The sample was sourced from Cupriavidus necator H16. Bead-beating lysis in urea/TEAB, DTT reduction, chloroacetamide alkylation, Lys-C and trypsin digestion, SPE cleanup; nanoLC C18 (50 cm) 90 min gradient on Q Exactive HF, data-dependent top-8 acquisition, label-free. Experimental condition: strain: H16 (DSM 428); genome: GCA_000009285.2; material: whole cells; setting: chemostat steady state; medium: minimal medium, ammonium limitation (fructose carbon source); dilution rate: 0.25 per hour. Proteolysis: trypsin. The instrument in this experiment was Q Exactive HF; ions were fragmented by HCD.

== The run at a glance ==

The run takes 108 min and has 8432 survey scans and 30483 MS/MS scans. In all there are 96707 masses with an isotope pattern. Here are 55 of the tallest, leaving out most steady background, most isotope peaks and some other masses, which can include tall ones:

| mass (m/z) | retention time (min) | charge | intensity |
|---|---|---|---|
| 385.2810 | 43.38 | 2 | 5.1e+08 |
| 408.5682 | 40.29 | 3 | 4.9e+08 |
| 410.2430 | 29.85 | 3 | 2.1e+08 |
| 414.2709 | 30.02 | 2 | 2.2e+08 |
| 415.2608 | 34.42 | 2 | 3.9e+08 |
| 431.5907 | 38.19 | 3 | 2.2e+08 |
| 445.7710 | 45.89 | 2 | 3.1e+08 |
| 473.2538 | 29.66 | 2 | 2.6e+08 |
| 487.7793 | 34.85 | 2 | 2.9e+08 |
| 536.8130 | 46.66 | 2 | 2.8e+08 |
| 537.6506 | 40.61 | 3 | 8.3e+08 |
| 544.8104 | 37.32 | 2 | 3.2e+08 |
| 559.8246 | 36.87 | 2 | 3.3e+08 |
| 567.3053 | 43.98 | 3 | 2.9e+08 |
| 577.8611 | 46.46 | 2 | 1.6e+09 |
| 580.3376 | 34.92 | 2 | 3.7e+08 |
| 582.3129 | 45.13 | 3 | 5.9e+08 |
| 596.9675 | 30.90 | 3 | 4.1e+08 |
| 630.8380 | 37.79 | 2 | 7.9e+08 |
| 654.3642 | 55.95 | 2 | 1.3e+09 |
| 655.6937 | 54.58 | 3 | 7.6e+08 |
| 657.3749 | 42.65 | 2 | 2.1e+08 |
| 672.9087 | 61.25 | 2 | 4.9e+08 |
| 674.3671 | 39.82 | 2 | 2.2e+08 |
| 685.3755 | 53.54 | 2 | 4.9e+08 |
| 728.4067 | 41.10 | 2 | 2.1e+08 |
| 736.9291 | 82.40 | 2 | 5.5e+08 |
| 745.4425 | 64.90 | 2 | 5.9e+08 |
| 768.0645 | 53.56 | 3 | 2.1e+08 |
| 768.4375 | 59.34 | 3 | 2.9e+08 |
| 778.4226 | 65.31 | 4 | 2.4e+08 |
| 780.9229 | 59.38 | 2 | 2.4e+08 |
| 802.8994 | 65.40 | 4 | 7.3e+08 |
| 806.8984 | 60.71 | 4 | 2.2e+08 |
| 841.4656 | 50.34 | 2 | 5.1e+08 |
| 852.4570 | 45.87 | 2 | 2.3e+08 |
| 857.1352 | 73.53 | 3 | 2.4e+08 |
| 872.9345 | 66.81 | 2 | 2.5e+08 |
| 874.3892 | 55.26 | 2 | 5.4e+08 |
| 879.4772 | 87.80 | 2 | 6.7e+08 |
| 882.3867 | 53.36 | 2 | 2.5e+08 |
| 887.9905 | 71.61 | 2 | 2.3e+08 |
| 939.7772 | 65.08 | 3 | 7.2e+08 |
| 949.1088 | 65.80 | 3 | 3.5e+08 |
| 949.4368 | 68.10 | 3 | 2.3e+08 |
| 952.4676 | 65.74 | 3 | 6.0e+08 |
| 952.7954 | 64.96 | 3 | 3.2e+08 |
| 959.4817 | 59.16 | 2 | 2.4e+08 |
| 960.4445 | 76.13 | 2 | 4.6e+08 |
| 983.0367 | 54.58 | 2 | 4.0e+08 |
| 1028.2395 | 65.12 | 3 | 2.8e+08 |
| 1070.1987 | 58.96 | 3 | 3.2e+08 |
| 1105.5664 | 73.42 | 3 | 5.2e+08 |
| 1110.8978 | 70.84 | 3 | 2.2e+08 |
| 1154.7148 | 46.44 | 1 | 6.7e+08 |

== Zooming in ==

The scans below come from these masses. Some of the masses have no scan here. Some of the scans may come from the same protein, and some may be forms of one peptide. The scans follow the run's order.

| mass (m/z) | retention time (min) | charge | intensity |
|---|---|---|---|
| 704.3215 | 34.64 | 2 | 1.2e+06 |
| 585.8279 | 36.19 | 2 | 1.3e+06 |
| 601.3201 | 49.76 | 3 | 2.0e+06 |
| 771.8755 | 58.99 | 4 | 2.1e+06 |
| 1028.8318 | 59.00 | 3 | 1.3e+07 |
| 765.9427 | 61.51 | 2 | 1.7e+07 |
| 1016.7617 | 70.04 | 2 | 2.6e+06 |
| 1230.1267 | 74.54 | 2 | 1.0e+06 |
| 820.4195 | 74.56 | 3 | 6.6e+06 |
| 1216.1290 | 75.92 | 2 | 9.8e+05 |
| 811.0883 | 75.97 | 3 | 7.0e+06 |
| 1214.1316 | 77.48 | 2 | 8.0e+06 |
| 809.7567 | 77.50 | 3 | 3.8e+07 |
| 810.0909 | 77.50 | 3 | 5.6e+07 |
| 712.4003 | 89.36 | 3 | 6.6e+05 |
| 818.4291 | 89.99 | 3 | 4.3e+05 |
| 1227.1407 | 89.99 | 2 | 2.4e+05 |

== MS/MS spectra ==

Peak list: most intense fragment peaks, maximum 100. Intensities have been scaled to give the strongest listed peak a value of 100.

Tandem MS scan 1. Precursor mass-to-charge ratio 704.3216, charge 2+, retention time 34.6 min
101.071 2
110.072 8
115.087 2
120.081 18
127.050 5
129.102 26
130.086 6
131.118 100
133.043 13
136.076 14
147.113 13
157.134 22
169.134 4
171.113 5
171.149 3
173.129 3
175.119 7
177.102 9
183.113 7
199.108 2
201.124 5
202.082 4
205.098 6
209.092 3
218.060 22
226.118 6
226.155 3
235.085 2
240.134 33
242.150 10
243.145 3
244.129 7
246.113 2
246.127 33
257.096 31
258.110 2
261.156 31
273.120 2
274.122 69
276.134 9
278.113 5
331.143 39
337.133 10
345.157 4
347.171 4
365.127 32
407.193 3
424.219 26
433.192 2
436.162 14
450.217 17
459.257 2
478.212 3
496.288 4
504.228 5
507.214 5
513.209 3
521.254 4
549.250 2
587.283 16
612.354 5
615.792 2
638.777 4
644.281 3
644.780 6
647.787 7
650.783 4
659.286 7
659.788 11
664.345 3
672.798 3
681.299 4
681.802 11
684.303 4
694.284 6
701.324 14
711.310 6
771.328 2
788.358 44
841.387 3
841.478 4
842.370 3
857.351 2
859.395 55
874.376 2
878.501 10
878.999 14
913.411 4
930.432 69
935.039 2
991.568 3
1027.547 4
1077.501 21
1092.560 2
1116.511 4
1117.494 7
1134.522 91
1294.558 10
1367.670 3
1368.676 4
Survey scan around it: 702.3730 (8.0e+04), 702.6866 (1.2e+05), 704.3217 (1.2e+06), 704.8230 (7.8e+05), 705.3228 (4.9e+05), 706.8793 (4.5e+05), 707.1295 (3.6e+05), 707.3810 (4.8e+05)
Fragment ions:
y1 +K: 147.113
y2 +N: 261.156
y3 +Y: 424.219
y4 +Y: 587.283
y5 +N: 701.324
y6 +S: 788.358
y7 +A: 859.395
y8 +A: 930.432
y9 +F: 1077.501
y10 +G: 1134.522
y11 +C[Carbamidomethyl]: 1294.558
b2 +LC[Carbamidomethyl]: 274.122
b3 +G: 331.143
b4 +F: 478.212
b5 +A: 549.250
y1-H2O: 129.102
y1-NH3: 130.086
y2-H2O: 243.145
y2-NH3: 244.129
y3-NH3: 407.193
y5-NH3: 684.303
y6-NH3: 771.328
y7-H2O: 841.387
y7-NH3: 842.370
y8-NH3: 913.411
y10-H2O: 1116.511
y10-NH3: 1117.494
y11-H2O 2+: 638.777
a2: 246.127
a4: 450.217
a5: 521.254
internal GF-CO: 177.102
internal SN: 202.082
internal GF: 205.098
internal C[Carbamidomethyl]G: 218.060
internal ASN: 273.120
internal GFA: 276.134
internal NY: 278.113
internal GFAA: 347.171
internal C[Carbamidomethyl]GF: 365.127
internal C[Carbamidomethyl]GFA: 436.162
imm. F: 120.081
imm. C(cam): 133.043
imm. Y: 136.076
Possible sequences:
1. LC[Carbamidomethyl]GFAASNYYNK [99%]

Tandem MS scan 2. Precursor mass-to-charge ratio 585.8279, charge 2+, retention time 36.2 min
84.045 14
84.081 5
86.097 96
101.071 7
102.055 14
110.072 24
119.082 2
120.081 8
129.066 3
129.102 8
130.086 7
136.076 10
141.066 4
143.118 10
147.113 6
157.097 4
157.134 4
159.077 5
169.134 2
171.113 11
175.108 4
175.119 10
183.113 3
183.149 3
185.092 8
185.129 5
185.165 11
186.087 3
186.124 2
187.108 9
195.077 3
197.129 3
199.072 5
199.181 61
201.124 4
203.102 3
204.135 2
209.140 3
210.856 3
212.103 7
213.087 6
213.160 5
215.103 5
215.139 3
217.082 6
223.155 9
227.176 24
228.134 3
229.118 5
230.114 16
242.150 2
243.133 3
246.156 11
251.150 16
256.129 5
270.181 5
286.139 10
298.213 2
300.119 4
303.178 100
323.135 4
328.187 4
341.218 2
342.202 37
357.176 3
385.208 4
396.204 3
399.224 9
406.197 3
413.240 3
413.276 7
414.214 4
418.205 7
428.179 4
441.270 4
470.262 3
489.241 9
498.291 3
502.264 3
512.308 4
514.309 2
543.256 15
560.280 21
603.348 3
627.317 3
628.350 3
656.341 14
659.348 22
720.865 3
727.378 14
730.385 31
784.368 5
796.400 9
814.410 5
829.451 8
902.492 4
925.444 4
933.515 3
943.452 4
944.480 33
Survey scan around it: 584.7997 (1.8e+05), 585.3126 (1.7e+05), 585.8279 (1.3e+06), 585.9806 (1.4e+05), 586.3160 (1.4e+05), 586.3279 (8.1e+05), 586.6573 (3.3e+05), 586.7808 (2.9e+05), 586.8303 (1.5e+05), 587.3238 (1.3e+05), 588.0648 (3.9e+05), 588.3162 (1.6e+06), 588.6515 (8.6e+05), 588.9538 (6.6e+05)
Fragment ions:
y1 +R: 175.119
y2 +Q: 303.178
y3 +N[Deamidated]: 418.205
y4 +A: 489.241
y5 +A: 560.280
y6 +V: 659.348
y7 +A: 730.385
y8 +V: 829.451
y9 +D: 944.480
b2 +LI: 227.176
b3 +D: 342.202
b4 +V: 441.270
b5 +A: 512.308
y5-NH3: 543.256
a2: 199.181
a4: 413.276
internal VA-CO: 143.118
internal VA: 171.113
internal DV-CO: 187.108
internal ID-CO: 201.124
internal DV: 215.103
internal ID: 229.118
internal AVA: 242.150
internal VAV: 270.181
internal DVA: 286.139
internal IDV: 328.187
internal VAVA: 341.218
internal VAAN[Deamidated]: 357.176
internal DVAV: 385.208
internal IDVA: 399.224
imm. Q-NH3: 84.045
imm. L/I: 86.097
imm. Q: 101.071
Possible sequences:
1. LIDVAVAAN[Deamidated]QR [99%]

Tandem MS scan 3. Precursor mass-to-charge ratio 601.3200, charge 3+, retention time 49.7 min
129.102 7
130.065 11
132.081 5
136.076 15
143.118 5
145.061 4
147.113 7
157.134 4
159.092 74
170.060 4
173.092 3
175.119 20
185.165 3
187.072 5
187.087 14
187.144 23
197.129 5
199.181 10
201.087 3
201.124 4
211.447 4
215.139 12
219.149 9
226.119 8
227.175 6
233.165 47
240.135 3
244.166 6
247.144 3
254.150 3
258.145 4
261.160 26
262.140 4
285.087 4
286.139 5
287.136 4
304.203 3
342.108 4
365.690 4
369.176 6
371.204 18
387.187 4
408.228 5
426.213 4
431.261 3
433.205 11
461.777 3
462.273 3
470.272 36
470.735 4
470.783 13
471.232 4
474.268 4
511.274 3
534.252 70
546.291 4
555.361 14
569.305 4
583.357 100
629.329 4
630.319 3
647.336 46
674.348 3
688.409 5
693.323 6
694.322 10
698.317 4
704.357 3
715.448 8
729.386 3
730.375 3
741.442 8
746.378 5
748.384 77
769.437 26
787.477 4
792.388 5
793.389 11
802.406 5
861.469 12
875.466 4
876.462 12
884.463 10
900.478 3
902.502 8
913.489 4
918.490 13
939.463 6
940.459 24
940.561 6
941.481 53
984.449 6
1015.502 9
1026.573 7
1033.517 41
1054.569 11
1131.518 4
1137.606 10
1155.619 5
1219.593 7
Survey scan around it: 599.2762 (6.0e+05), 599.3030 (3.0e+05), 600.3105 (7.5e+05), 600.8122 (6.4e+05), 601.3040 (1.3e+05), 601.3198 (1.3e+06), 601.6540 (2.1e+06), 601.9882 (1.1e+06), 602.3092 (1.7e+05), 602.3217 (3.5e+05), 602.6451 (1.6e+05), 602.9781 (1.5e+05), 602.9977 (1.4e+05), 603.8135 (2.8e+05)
Fragment ions:
y1 +R: 175.119
y3 +EE: 433.205
y4 +T: 534.252
y5 +I: 647.336
y6 +T: 748.384
y7 +L: 861.469
y8 +G: 918.490
y9 +N[Deamidated]: 1033.517
y10 +W: 1219.593
b3 +RVD: 371.204
b4 +V: 470.272
b5 +L: 583.357
b6 +W: 769.437
b7 +N[Deamidated]: 884.463
b8 +G: 941.481
b9 +L: 1054.569
b10 +T: 1155.619
y2-NH3: 287.136
y5-H2O: 629.329
y6-H2O: 730.375
y6-H2O 2+: 365.690
y8-H2O: 900.478
y9-H2O: 1015.502
b10-H2O: 1137.606
b10-H2O 2+: 569.305
a5: 555.361
a6: 741.442
a8: 913.489
a9: 1026.573
internal LT-CO: 187.144
internal LT-H2O: 197.129
internal LT: 215.139
internal N[Deamidated]GL: 286.139
internal N[Deamidated]GLT: 387.187
imm. W: 159.092
Possible sequences:
1. RVDVLWN[Deamidated]GLTITEER [99%]

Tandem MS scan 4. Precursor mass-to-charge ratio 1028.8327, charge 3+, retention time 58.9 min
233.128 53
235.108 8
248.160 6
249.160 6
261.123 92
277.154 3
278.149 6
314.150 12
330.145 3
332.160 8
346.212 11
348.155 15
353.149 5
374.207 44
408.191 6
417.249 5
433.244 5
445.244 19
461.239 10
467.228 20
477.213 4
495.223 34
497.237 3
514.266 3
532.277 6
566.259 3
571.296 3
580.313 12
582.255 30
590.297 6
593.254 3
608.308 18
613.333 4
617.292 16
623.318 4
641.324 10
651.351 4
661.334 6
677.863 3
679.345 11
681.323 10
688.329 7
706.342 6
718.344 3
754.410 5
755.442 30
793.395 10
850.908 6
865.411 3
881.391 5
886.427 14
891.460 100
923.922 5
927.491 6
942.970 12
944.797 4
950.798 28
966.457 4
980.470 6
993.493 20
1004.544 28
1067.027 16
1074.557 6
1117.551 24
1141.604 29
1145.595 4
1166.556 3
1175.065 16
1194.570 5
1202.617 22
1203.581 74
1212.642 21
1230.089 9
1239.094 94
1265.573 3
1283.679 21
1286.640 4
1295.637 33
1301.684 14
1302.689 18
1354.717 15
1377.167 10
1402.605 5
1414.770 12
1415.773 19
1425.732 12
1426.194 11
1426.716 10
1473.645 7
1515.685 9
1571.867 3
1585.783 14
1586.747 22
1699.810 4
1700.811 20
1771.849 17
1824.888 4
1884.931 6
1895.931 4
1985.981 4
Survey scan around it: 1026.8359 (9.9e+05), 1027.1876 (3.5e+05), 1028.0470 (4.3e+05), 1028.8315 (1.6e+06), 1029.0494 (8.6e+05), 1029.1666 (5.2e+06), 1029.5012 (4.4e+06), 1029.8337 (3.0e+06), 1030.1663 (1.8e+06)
Fragment ions:
y2 +TK: 248.160
y3 +C[Carbamidomethyl]: 408.191
y5 +SS: 582.255
y6 +V: 681.323
y8 +PL: 891.460
y9 +L: 1004.544
y10 +H: 1141.604
y11 +A: 1212.642
y12 +A: 1283.679
y13 +A: 1354.717
y13 2+: 677.863
y15 +C[Carbamidomethyl]A: 1585.783
y15 2+: 793.395
y16 +D: 1700.811
y16 2+: 850.908
y17 +A: 1771.849
y17 2+: 886.427
y18 +L: 1884.931
y18 2+: 942.970
y19 +T: 1985.981
y19 2+: 993.493
y20 2+ +F: 1067.027
y21 2+ +T: 1117.551
y22 2+ +D: 1175.065
y23 2+ +G: 1203.581
y24 2+ +A: 1239.094
y26 2+ +YI: 1377.167
y27 3+ +P: 950.798
b2 +FS: 235.108
b3 +P: 332.160
b4 +Y: 495.223
b5 +I: 608.308
b6 +A: 679.345
b25 2+: 1295.637
y22-NH3 2+: 1166.556
y23-H2O 2+: 1194.570
y24-H2O 2+: 1230.089
b3-H2O: 314.150
b4-H2O: 477.213
b5-H2O: 590.297
b6-H2O: 661.334
b25-H2O 2+: 1286.640
a4: 467.228
a5: 580.313
a6: 651.351
internal PY-CO: 233.128
internal YI-CO: 249.160
internal PY: 261.123
internal YI: 277.154
internal SPY-H2O: 330.145
internal SPY: 348.155
internal PYI: 374.207
internal FTLA: 433.244
internal PYIA: 445.244
internal SPYI: 461.239
internal PYIAGD: 617.292
Possible sequences:
1. FSPYIAGDTFTLADC[Carbamidomethyl]AAAAHLPLVSSC[Carbamidomethyl]TK [99%]

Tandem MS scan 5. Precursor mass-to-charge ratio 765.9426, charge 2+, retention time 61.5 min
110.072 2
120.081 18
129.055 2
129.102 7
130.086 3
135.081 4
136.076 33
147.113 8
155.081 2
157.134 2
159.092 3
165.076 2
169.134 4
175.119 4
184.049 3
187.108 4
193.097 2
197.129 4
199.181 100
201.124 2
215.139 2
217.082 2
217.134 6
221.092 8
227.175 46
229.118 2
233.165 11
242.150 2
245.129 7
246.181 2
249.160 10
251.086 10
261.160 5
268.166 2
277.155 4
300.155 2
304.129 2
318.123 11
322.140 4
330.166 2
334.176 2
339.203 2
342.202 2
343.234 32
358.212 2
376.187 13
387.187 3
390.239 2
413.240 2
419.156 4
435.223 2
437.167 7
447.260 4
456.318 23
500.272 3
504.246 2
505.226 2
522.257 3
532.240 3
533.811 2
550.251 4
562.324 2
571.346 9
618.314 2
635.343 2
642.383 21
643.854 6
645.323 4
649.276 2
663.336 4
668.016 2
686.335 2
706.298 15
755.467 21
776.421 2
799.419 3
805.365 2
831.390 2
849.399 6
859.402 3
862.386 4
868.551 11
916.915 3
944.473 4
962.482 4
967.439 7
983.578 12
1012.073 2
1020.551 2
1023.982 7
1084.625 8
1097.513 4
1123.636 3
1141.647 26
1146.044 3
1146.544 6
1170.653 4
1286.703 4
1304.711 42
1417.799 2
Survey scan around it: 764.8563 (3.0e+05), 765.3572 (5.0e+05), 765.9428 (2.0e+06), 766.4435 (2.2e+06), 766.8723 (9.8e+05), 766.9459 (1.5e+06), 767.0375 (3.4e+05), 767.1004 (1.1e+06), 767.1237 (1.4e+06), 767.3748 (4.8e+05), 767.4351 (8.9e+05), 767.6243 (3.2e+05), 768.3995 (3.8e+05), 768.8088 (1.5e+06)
Fragment ions:
y1 +K: 147.113
y2 +V: 246.181
y3 +P: 343.234
y4 +L: 456.318
y5 +D: 571.346
y6 +A: 642.383
y7 +L: 755.467
y8 +L: 868.551
y9 +D: 983.578
y10 +T: 1084.625
y11 +G: 1141.647
y12 +Y: 1304.711
y13 +I: 1417.799
b2 +II: 227.175
b3 +Y: 390.239
b4 +G: 447.260
b6 +TD: 663.336
b7 +L: 776.421
y1-H2O: 129.102
y1-NH3: 130.086
y10-H2O 2+: 533.811
y11-H2O: 1123.636
y11-H2O 2+: 562.324
y12-H2O: 1286.703
y12-H2O 2+: 643.854
b6-H2O: 645.323
a2: 199.181
a6: 635.343
internal PV-CO: 169.134
internal YG-CO: 193.097
internal PV: 197.129
internal DL-CO: 201.124
internal TD: 217.082
internal YG: 221.092
internal DL: 229.118
internal IY-CO: 249.160
internal IY: 277.155
internal LAD: 300.155
internal YGT-H2O: 304.129
internal YGT: 322.140
internal TDL: 330.166
internal IYG: 334.176
internal DLL: 342.202
internal GTDL: 387.187
internal DLLA: 413.240
internal IYGT: 435.223
internal YGTD: 437.167
imm. Y: 136.076
Possible sequences:
1. IIYGTDLLADLPVK [99%]

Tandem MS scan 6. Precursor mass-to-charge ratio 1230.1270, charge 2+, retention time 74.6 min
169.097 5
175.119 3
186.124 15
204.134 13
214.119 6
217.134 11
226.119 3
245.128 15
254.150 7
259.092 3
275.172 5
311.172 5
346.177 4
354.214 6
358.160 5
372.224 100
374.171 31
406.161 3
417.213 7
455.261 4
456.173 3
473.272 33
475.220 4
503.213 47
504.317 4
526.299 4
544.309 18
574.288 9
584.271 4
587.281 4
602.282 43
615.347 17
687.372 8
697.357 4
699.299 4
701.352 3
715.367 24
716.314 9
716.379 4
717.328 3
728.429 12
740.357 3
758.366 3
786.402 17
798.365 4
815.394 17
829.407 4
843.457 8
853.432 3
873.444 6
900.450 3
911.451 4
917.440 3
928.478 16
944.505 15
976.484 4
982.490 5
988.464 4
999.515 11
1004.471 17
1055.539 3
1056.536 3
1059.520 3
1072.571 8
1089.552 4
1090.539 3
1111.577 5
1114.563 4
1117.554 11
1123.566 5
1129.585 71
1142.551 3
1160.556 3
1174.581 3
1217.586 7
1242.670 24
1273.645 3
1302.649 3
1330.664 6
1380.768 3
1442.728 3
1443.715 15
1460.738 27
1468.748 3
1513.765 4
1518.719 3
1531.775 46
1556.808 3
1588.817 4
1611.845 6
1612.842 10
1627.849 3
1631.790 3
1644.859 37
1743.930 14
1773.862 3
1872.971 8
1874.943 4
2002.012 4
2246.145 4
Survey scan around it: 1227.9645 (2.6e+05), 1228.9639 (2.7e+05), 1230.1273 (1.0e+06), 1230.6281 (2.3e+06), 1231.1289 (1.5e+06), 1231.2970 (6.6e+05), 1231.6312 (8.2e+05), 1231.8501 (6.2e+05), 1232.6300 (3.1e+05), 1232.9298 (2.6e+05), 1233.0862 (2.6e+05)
Fragment ions:
y2 +GK: 204.134
y3 +A: 275.172
y4 +P: 372.224
y5 +T: 473.272
y6 +A: 544.309
y7 +A: 615.347
y8 +L: 728.429
y9 +D: 843.457
y10 +T: 944.505
y11 +Q: 1072.571
y12 +G: 1129.585
y13 +I: 1242.670
y14 +W[Dioxidation]: 1460.738
y15 +A: 1531.775
y16 +L: 1644.859
y17 +V: 1743.930
y18 +E: 1872.971
y19 +E: 2002.012
y21 +PF: 2246.145
y21 2+: 1123.566
b2 +NV: 214.119
b3 +P: 311.172
b5 +FE: 587.281
b7 +EV: 815.394
b8 +L: 928.478
b9 +A: 999.515
b10 +W[Dioxidation]: 1217.586
b11 +I: 1330.664
y4-H2O: 354.214
y5-H2O: 455.261
y6-H2O: 526.299
y11-NH3: 1055.539
y12-H2O: 1111.577
y14-H2O: 1442.728
y14-NH3: 1443.715
y15-H2O: 1513.765
y21-H2O 2+: 1114.563
b6-NH3: 699.299
b7-NH3: 798.365
b8-NH3: 911.451
b9-NH3: 982.490
a2: 186.124
internal PA: 169.097
internal PF-CO: 217.134
internal PAG: 226.119
internal PF: 245.128
internal EE: 259.092
internal EEV: 358.160
internal PFE: 374.171
internal FEE: 406.161
internal PFEE: 503.213
internal PFEEV: 602.282
internal PFEEVL: 715.367
y11-NH3 M+1: 1056.536
Possible sequences:
1. NVPFEEVLAW[Dioxidation]IGQTDLAATPAGK [90%]

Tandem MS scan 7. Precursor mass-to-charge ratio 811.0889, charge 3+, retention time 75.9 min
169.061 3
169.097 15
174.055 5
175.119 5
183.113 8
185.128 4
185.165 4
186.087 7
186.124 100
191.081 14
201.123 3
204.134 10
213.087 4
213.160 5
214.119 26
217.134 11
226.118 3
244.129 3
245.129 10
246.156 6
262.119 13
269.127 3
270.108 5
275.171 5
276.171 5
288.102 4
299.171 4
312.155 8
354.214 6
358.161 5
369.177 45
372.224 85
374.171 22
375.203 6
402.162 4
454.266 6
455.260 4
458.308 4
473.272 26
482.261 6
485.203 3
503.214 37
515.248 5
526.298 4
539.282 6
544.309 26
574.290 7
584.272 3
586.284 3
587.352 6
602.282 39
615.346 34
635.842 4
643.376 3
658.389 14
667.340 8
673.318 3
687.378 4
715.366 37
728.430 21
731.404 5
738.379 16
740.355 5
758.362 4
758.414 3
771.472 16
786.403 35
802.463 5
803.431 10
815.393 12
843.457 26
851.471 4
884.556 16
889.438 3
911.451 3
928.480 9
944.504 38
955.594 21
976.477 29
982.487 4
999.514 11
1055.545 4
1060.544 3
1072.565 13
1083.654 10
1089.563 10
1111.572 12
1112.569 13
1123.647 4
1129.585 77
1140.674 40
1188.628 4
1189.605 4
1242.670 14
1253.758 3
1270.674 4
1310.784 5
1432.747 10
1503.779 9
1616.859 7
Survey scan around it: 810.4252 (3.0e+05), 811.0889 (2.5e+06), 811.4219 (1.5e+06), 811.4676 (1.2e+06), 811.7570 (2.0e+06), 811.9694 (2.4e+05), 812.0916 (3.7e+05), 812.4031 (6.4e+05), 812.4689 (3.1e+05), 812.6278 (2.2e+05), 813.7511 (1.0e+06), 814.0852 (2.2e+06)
Against scan 6, the neutral mass is about 27.99 Da lighter. Shared peaks include scan 6's y6, y7, y8, y9, y10, y11, y12 and y13. Shifted by that mass: scan 6's y14 to 1432.747, y15 to 1503.779, y16 to 1616.859.
Fragment ions:
y2 +GK: 204.134
y3 +A: 275.171
y4 +P: 372.224
y5 +T: 473.272
y6 +A: 544.309
y7 +A: 615.346
y8 +L: 728.430
y9 +D: 843.457
y10 +T: 944.504
y11 +Q: 1072.565
y12 +G: 1129.585
y13 +I: 1242.670
y14 +W[Trp->Kynurenin]: 1432.747
y15 +A: 1503.779
y16 +L: 1616.859
b2 +NV: 214.119
b7: 815.393
b8 +L: 928.480
b9 +A: 999.514
y4-H2O: 354.214
y5-H2O: 455.260
y6-H2O: 526.298
y7-H2O 2+: 299.171
y11-NH3: 1055.545
y12-H2O: 1111.572
y12-NH3: 1112.569
b8-NH3: 911.451
b9-NH3: 982.487
a2: 186.124
internal PA: 169.097
internal LA: 185.128
internal VL-CO: 185.165
internal GQ: 186.087
internal VL: 213.160
internal PF-CO: 217.134
internal PAG: 226.118
internal AAT: 244.129
internal PF: 245.129
internal AW[Trp->Kynurenin]: 262.119
internal EEV: 358.161
internal PFE: 374.171
internal LAW[Trp->Kynurenin]: 375.203
internal GQTD: 402.162
internal PFEE: 503.214
internal PFEEV: 602.282
internal PFEEVL: 715.366
Possible sequences:
1. NVPFEEVLAW[Trp->Kynurenin]IGQTDLAATPAGK [90%]

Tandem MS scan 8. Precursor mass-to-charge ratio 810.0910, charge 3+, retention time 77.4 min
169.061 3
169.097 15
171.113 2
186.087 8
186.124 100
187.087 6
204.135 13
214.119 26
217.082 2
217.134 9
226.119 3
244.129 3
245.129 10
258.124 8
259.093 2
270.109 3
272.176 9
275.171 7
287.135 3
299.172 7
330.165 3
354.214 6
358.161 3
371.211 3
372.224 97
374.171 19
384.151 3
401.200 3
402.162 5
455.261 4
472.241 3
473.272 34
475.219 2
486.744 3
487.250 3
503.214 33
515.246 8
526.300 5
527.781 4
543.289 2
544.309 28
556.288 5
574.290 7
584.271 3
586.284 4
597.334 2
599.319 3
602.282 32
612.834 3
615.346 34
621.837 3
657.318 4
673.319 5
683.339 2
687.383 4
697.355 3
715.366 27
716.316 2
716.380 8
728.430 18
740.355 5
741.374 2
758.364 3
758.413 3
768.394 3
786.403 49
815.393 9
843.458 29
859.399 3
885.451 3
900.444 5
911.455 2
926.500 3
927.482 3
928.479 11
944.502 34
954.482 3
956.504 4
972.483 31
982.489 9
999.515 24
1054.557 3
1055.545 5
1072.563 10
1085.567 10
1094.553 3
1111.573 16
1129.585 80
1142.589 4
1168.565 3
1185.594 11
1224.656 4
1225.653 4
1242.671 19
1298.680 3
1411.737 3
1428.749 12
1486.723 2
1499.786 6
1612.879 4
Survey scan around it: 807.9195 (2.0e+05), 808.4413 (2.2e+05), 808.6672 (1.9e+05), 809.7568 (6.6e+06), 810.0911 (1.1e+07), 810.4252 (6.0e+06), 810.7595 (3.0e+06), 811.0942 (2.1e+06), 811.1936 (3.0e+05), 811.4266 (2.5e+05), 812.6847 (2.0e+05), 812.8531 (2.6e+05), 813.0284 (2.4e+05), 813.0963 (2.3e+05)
Fragment ions:
y2 +GK: 204.135
y3 +A: 275.171
y4 +P: 372.224
y5 +T: 473.272
y6 +A: 544.309
y7 +A: 615.346
y8 +L: 728.430
y9 +D: 843.458
y10 +T: 944.502
y11 +Q: 1072.563
y12 +G: 1129.585
y13 +I: 1242.671
y13 2+: 621.837
y14 +W: 1428.749
y15 +A: 1499.786
y16 +L: 1612.879
b2 +NV: 214.119
b7: 815.393
b8 +L: 928.479
b9 +A: 999.515
b10 +W: 1185.594
b11 +I: 1298.680
y4-H2O: 354.214
y5-H2O: 455.261
y6-H2O: 526.300
y7-H2O: 597.334
y7-H2O 2+: 299.172
y10-H2O: 926.500
y10-NH3: 927.482
y11-H2O: 1054.557
y11-NH3: 1055.545
y11-H2O 2+: 527.781
y12-H2O: 1111.573
y12-H2O 2+: 556.288
y13-H2O: 1224.656
y13-NH3: 1225.653
y13-H2O 2+: 612.834
b8-NH3: 911.455
b9-NH3: 982.489
b10-NH3: 1168.565
a2: 186.124
internal PA: 169.097
internal IG: 171.113
internal GQ: 186.087
internal TD: 217.082
internal PF-CO: 217.134
internal PAG: 226.119
internal AAT: 244.129
internal PF: 245.129
internal AW: 258.124
internal EE: 259.093
internal GQT: 287.135
internal TDL: 330.165
internal EEV: 358.161
internal PFE: 374.171
internal TDLA: 401.200
internal GQTD: 402.162
internal PFEE: 503.214
internal PFEEV: 602.282
internal PFEEVL: 715.366
Possible sequences:
1. NVPFEEVLAWIGQTDLAATPAGK as its M+1 isotope [99%]

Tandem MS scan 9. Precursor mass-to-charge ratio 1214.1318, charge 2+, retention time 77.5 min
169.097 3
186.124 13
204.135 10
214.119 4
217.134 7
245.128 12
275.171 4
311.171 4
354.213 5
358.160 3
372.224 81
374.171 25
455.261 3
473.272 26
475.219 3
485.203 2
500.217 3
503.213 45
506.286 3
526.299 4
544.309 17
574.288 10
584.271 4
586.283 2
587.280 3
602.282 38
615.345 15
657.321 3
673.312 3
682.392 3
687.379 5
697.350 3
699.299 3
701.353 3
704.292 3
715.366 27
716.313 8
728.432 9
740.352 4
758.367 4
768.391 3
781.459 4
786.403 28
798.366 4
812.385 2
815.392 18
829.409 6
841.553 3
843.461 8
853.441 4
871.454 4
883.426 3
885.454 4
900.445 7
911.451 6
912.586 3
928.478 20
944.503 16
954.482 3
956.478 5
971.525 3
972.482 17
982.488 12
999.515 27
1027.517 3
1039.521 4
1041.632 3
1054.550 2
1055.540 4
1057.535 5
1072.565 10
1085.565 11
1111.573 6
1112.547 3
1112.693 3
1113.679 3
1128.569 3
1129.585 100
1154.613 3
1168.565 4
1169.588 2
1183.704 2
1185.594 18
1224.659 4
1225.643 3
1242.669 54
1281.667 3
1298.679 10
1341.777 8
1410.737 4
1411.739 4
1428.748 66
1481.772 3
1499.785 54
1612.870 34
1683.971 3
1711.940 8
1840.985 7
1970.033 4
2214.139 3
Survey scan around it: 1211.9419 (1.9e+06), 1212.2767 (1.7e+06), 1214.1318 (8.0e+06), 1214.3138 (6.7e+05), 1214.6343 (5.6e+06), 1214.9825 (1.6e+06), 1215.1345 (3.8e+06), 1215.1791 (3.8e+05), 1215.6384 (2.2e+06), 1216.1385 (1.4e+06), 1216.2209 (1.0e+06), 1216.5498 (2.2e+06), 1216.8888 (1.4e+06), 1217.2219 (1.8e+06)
Compared with scan 7, this peptide measures about 4.00 Da lighter. The peaks in common include scan 7's y6, y7, y8, y9, y10, y11, y12 and y13. Shifted by that mass: that scan's y14 to 1428.748, y15 to 1499.785, y16 to 1612.870.
Fragment ions:
y2 +GK: 204.135
y3 +A: 275.171
y4 +P: 372.224
y5 +T: 473.272
y6 +A: 544.309
y7 +A: 615.345
y8 +L: 728.432
y9 +D: 843.461
y10 +T: 944.503
y11 +Q: 1072.565
y12 +G: 1129.585
y13 +I: 1242.669
y14 +W: 1428.748
y15 +A: 1499.785
y16 +L: 1612.870
y17 +V: 1711.940
y18 +E: 1840.985
y19 +E: 1970.033
y21 +PF: 2214.139
b2 +NV: 214.119
b3 +P: 311.171
b5 +FE: 587.280
b7 +EV: 815.392
b8 +L: 928.478
b9 +A: 999.515
b10 +W: 1185.594
b11 +I: 1298.679
y4-H2O: 354.213
y5-H2O: 455.261
y6-H2O: 526.299
y11-H2O: 1054.550
y11-NH3: 1055.540
y12-H2O: 1111.573
y13-H2O: 1224.659
y13-NH3: 1225.643
y14-H2O: 1410.737
y15-H2O: 1481.772
b6-NH3: 699.299
b7-NH3: 798.366
b8-NH3: 911.451
b9-NH3: 982.488
b10-NH3: 1168.565
a2: 186.124
a9: 971.525
internal PA: 169.097
internal PF-CO: 217.134
internal PF: 245.128
internal EEV: 358.160
internal PFE: 374.171
internal PFEE: 503.213
internal PFEEV: 602.282
internal PFEEVL: 715.366
y14-H2O M+1: 1411.739
Possible sequences:
1. NVPFEEVLAWIGQTDLAATPAGK [99%]

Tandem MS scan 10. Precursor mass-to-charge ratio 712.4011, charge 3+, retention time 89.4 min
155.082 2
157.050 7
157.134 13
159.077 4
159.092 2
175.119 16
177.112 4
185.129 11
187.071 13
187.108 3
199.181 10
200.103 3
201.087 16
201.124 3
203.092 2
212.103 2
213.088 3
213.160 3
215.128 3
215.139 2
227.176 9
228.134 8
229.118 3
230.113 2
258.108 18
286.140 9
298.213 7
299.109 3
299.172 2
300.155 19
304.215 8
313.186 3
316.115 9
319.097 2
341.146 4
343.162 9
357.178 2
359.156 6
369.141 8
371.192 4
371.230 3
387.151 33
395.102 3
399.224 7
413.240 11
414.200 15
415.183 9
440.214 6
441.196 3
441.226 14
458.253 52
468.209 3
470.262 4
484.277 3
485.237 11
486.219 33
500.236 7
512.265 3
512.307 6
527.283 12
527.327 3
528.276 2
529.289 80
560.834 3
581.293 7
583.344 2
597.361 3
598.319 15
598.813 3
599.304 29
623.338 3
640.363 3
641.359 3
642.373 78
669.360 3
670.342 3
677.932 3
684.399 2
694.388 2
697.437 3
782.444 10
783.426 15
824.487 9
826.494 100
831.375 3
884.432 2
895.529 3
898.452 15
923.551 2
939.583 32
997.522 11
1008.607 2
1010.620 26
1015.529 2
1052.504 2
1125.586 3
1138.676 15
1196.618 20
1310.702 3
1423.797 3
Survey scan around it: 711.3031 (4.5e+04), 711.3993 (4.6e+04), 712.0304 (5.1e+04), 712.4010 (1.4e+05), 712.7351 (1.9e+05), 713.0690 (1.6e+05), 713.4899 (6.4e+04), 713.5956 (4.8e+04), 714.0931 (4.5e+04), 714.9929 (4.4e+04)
Fragment ions:
y1 +R: 175.119
y3 +PW: 458.253
y4 +A: 529.289
y5 +L: 642.373
y7 +IA: 826.494
y8 +I: 939.583
y9 +A: 1010.620
y10 +Q: 1138.676
y13 +ADV: 1423.797
b2 +AD: 187.071
b3 +A: 258.108
b4 +E: 387.151
b5 +V: 486.219
b6 +L: 599.304
b8 +LA: 783.426
b9 +D: 898.452
b10 +V: 997.522
b11 +Q: 1125.586
b12 +A: 1196.618
y3-NH3: 441.226
y4-NH3: 512.265
b4-H2O: 369.141
b5-H2O: 468.209
b6-H2O: 581.293
a2: 159.077
a3: 230.113
a4: 359.156
internal LA-CO: 157.134
internal LA: 185.129
internal LL-CO: 199.181
internal QA: 200.103
internal AE: 201.087
internal EV-CO: 201.124
internal VL: 213.160
internal LL: 227.176
internal VQ: 228.134
internal EV: 229.118
internal ADV: 286.140
internal LLA: 298.213
internal VQA: 299.172
internal AEV: 300.155
internal QAI: 313.186
internal DAE: 316.115
internal DVQ: 343.162
internal LADV: 399.224
internal AEVL: 413.240
internal ADVQ: 414.200
internal DAEV: 415.183
imm. W: 159.092
Possible sequences:
1. ADAEVLLADVQAIIALAPWR [99%]

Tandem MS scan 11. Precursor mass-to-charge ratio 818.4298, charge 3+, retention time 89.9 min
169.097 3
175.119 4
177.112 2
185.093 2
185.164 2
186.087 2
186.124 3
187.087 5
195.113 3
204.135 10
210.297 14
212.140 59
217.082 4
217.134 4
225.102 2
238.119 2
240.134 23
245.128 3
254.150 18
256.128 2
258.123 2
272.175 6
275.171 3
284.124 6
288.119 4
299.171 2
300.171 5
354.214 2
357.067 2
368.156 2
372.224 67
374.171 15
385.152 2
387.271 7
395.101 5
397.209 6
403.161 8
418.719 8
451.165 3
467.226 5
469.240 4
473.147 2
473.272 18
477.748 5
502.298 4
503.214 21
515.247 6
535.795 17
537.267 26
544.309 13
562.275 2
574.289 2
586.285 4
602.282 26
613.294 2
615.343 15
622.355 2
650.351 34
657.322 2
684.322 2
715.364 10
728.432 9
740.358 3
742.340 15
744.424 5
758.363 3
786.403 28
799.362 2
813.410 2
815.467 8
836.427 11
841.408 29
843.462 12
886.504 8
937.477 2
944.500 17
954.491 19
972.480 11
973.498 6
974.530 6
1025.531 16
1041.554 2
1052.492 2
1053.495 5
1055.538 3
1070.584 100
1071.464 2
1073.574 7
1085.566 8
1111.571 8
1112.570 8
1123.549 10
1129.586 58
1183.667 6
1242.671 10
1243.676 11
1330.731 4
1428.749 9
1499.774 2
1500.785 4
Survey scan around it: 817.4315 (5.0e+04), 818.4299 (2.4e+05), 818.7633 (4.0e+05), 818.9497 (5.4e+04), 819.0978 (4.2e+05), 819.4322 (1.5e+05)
Relative to scan 9, this peptide measures about 26.02 Da heavier. Recurring here: scan 9's y7, y8, y9, y10, y12, y13, y14 and y15. Moved by the same mass: that scan's b2 to 240.134, b5 to 613.294, b7 to 841.408, b8 to 954.491, b9 to 1025.531.
Fragment ions:
y2 +GK: 204.135
y3 +A: 275.171
y4 +P: 372.224
y5 +T: 473.272
y6 +A: 544.309
y7 +A: 615.343
y8 +L: 728.432
y9 +D: 843.462
y10 +T: 944.500
y12 +GQ: 1129.586
y13 +I: 1242.671
y14 +W: 1428.749
y15 +A: 1499.774
b2 +[Delta:H(2)C(2)]-NV: 240.134
b5 +PFE: 613.294
b6 +E: 742.340
b7 +V: 841.408
b8 +L: 954.491
b9 +A: 1025.531
y2-H2O: 186.124
y4-H2O: 354.214
y7-H2O 2+: 299.171
y11-NH3: 1055.538
y12-H2O: 1111.571
b4-NH3: 467.226
a2: 212.140
a7: 813.410
internal PA: 169.097
internal GQ: 186.087
internal TD: 217.082
internal PF-CO: 217.134
internal PF: 245.128
internal AW: 258.123
internal WI-CO: 272.175
internal WI: 300.171
internal PFE: 374.171
internal PFEE: 503.214
internal PFEEV: 602.282
internal PFEEVL: 715.364
y12-H2O M+1: 1112.570
y13 M+1: 1243.676
y15 M+1: 1500.785
Possible sequences:
1. [Delta:H(2)C(2)]-NVPFEEVLAWIGQTDLAATPAGK [85%]

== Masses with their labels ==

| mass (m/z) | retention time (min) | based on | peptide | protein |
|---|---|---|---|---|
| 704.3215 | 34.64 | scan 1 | LC[Carbamidomethyl]GFAASNYYNK | Glutathione S-transferase (Q0KCM7) |
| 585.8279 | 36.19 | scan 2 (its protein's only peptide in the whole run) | LIDVAVAAN[Deamidated]QR | MBL fold metallo-hydrolase (Q0K5P1) (rests on one peptide) |
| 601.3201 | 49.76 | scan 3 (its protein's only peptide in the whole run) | RVDVLWN[Deamidated]GLTITEER | ABC-type transporter, periplasmic component: PAAT family (Q0K6J2) (rests on one peptide) |
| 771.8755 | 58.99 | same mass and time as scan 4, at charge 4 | FSPYIAGDTFTLADC[Carbamidomethyl]AAAAHLPLVSSC[Carbamidomethyl]TK | Glutathione S-transferase (Q0KCM7) |
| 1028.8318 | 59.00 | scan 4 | FSPYIAGDTFTLADC[Carbamidomethyl]AAAAHLPLVSSC[Carbamidomethyl]TK | Glutathione S-transferase (Q0KCM7) |
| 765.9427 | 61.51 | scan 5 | IIYGTDLLADLPVK | Glutathione S-transferase (Q0KCM7) |
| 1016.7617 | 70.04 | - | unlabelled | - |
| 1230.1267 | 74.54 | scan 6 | NVPFEEVLAW[Dioxidation]IGQTDLAATPAGK | Glutathione S-transferase (Q0KCM7) |
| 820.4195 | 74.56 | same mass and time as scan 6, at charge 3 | NVPFEEVLAW[Dioxidation]IGQTDLAATPAGK | Glutathione S-transferase (Q0KCM7) |
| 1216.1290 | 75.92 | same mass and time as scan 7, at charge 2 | NVPFEEVLAW[Trp->Kynurenin]IGQTDLAATPAGK | Glutathione S-transferase (Q0KCM7) |
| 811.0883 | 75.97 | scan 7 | NVPFEEVLAW[Trp->Kynurenin]IGQTDLAATPAGK | Glutathione S-transferase (Q0KCM7) |
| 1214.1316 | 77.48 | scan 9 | NVPFEEVLAWIGQTDLAATPAGK | Glutathione S-transferase (Q0KCM7) |
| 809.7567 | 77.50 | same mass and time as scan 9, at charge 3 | NVPFEEVLAWIGQTDLAATPAGK | Glutathione S-transferase (Q0KCM7) |
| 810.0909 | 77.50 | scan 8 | NVPFEEVLAWIGQTDLAATPAGK as its M+1 isotope | Glutathione S-transferase (Q0KCM7) |
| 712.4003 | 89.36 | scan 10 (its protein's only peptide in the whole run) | ADAEVLLADVQAIIALAPWR | alkB (rests on one peptide) |
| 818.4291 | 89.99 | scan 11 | [Delta:H(2)C(2)]-NVPFEEVLAWIGQTDLAATPAGK | Glutathione S-transferase (Q0KCM7) |
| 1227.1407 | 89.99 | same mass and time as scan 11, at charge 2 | [Delta:H(2)C(2)]-NVPFEEVLAWIGQTDLAATPAGK | Glutathione S-transferase (Q0KCM7) |

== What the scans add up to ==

- Scans 1, 4, 5, 6, 7, 8, 9 and 11: 4 peptides of Glutathione S-transferase (H16_A1103, Q0KCM7). These scans cover residues 4-15, 24-46 and 140-182 of its 213 residues.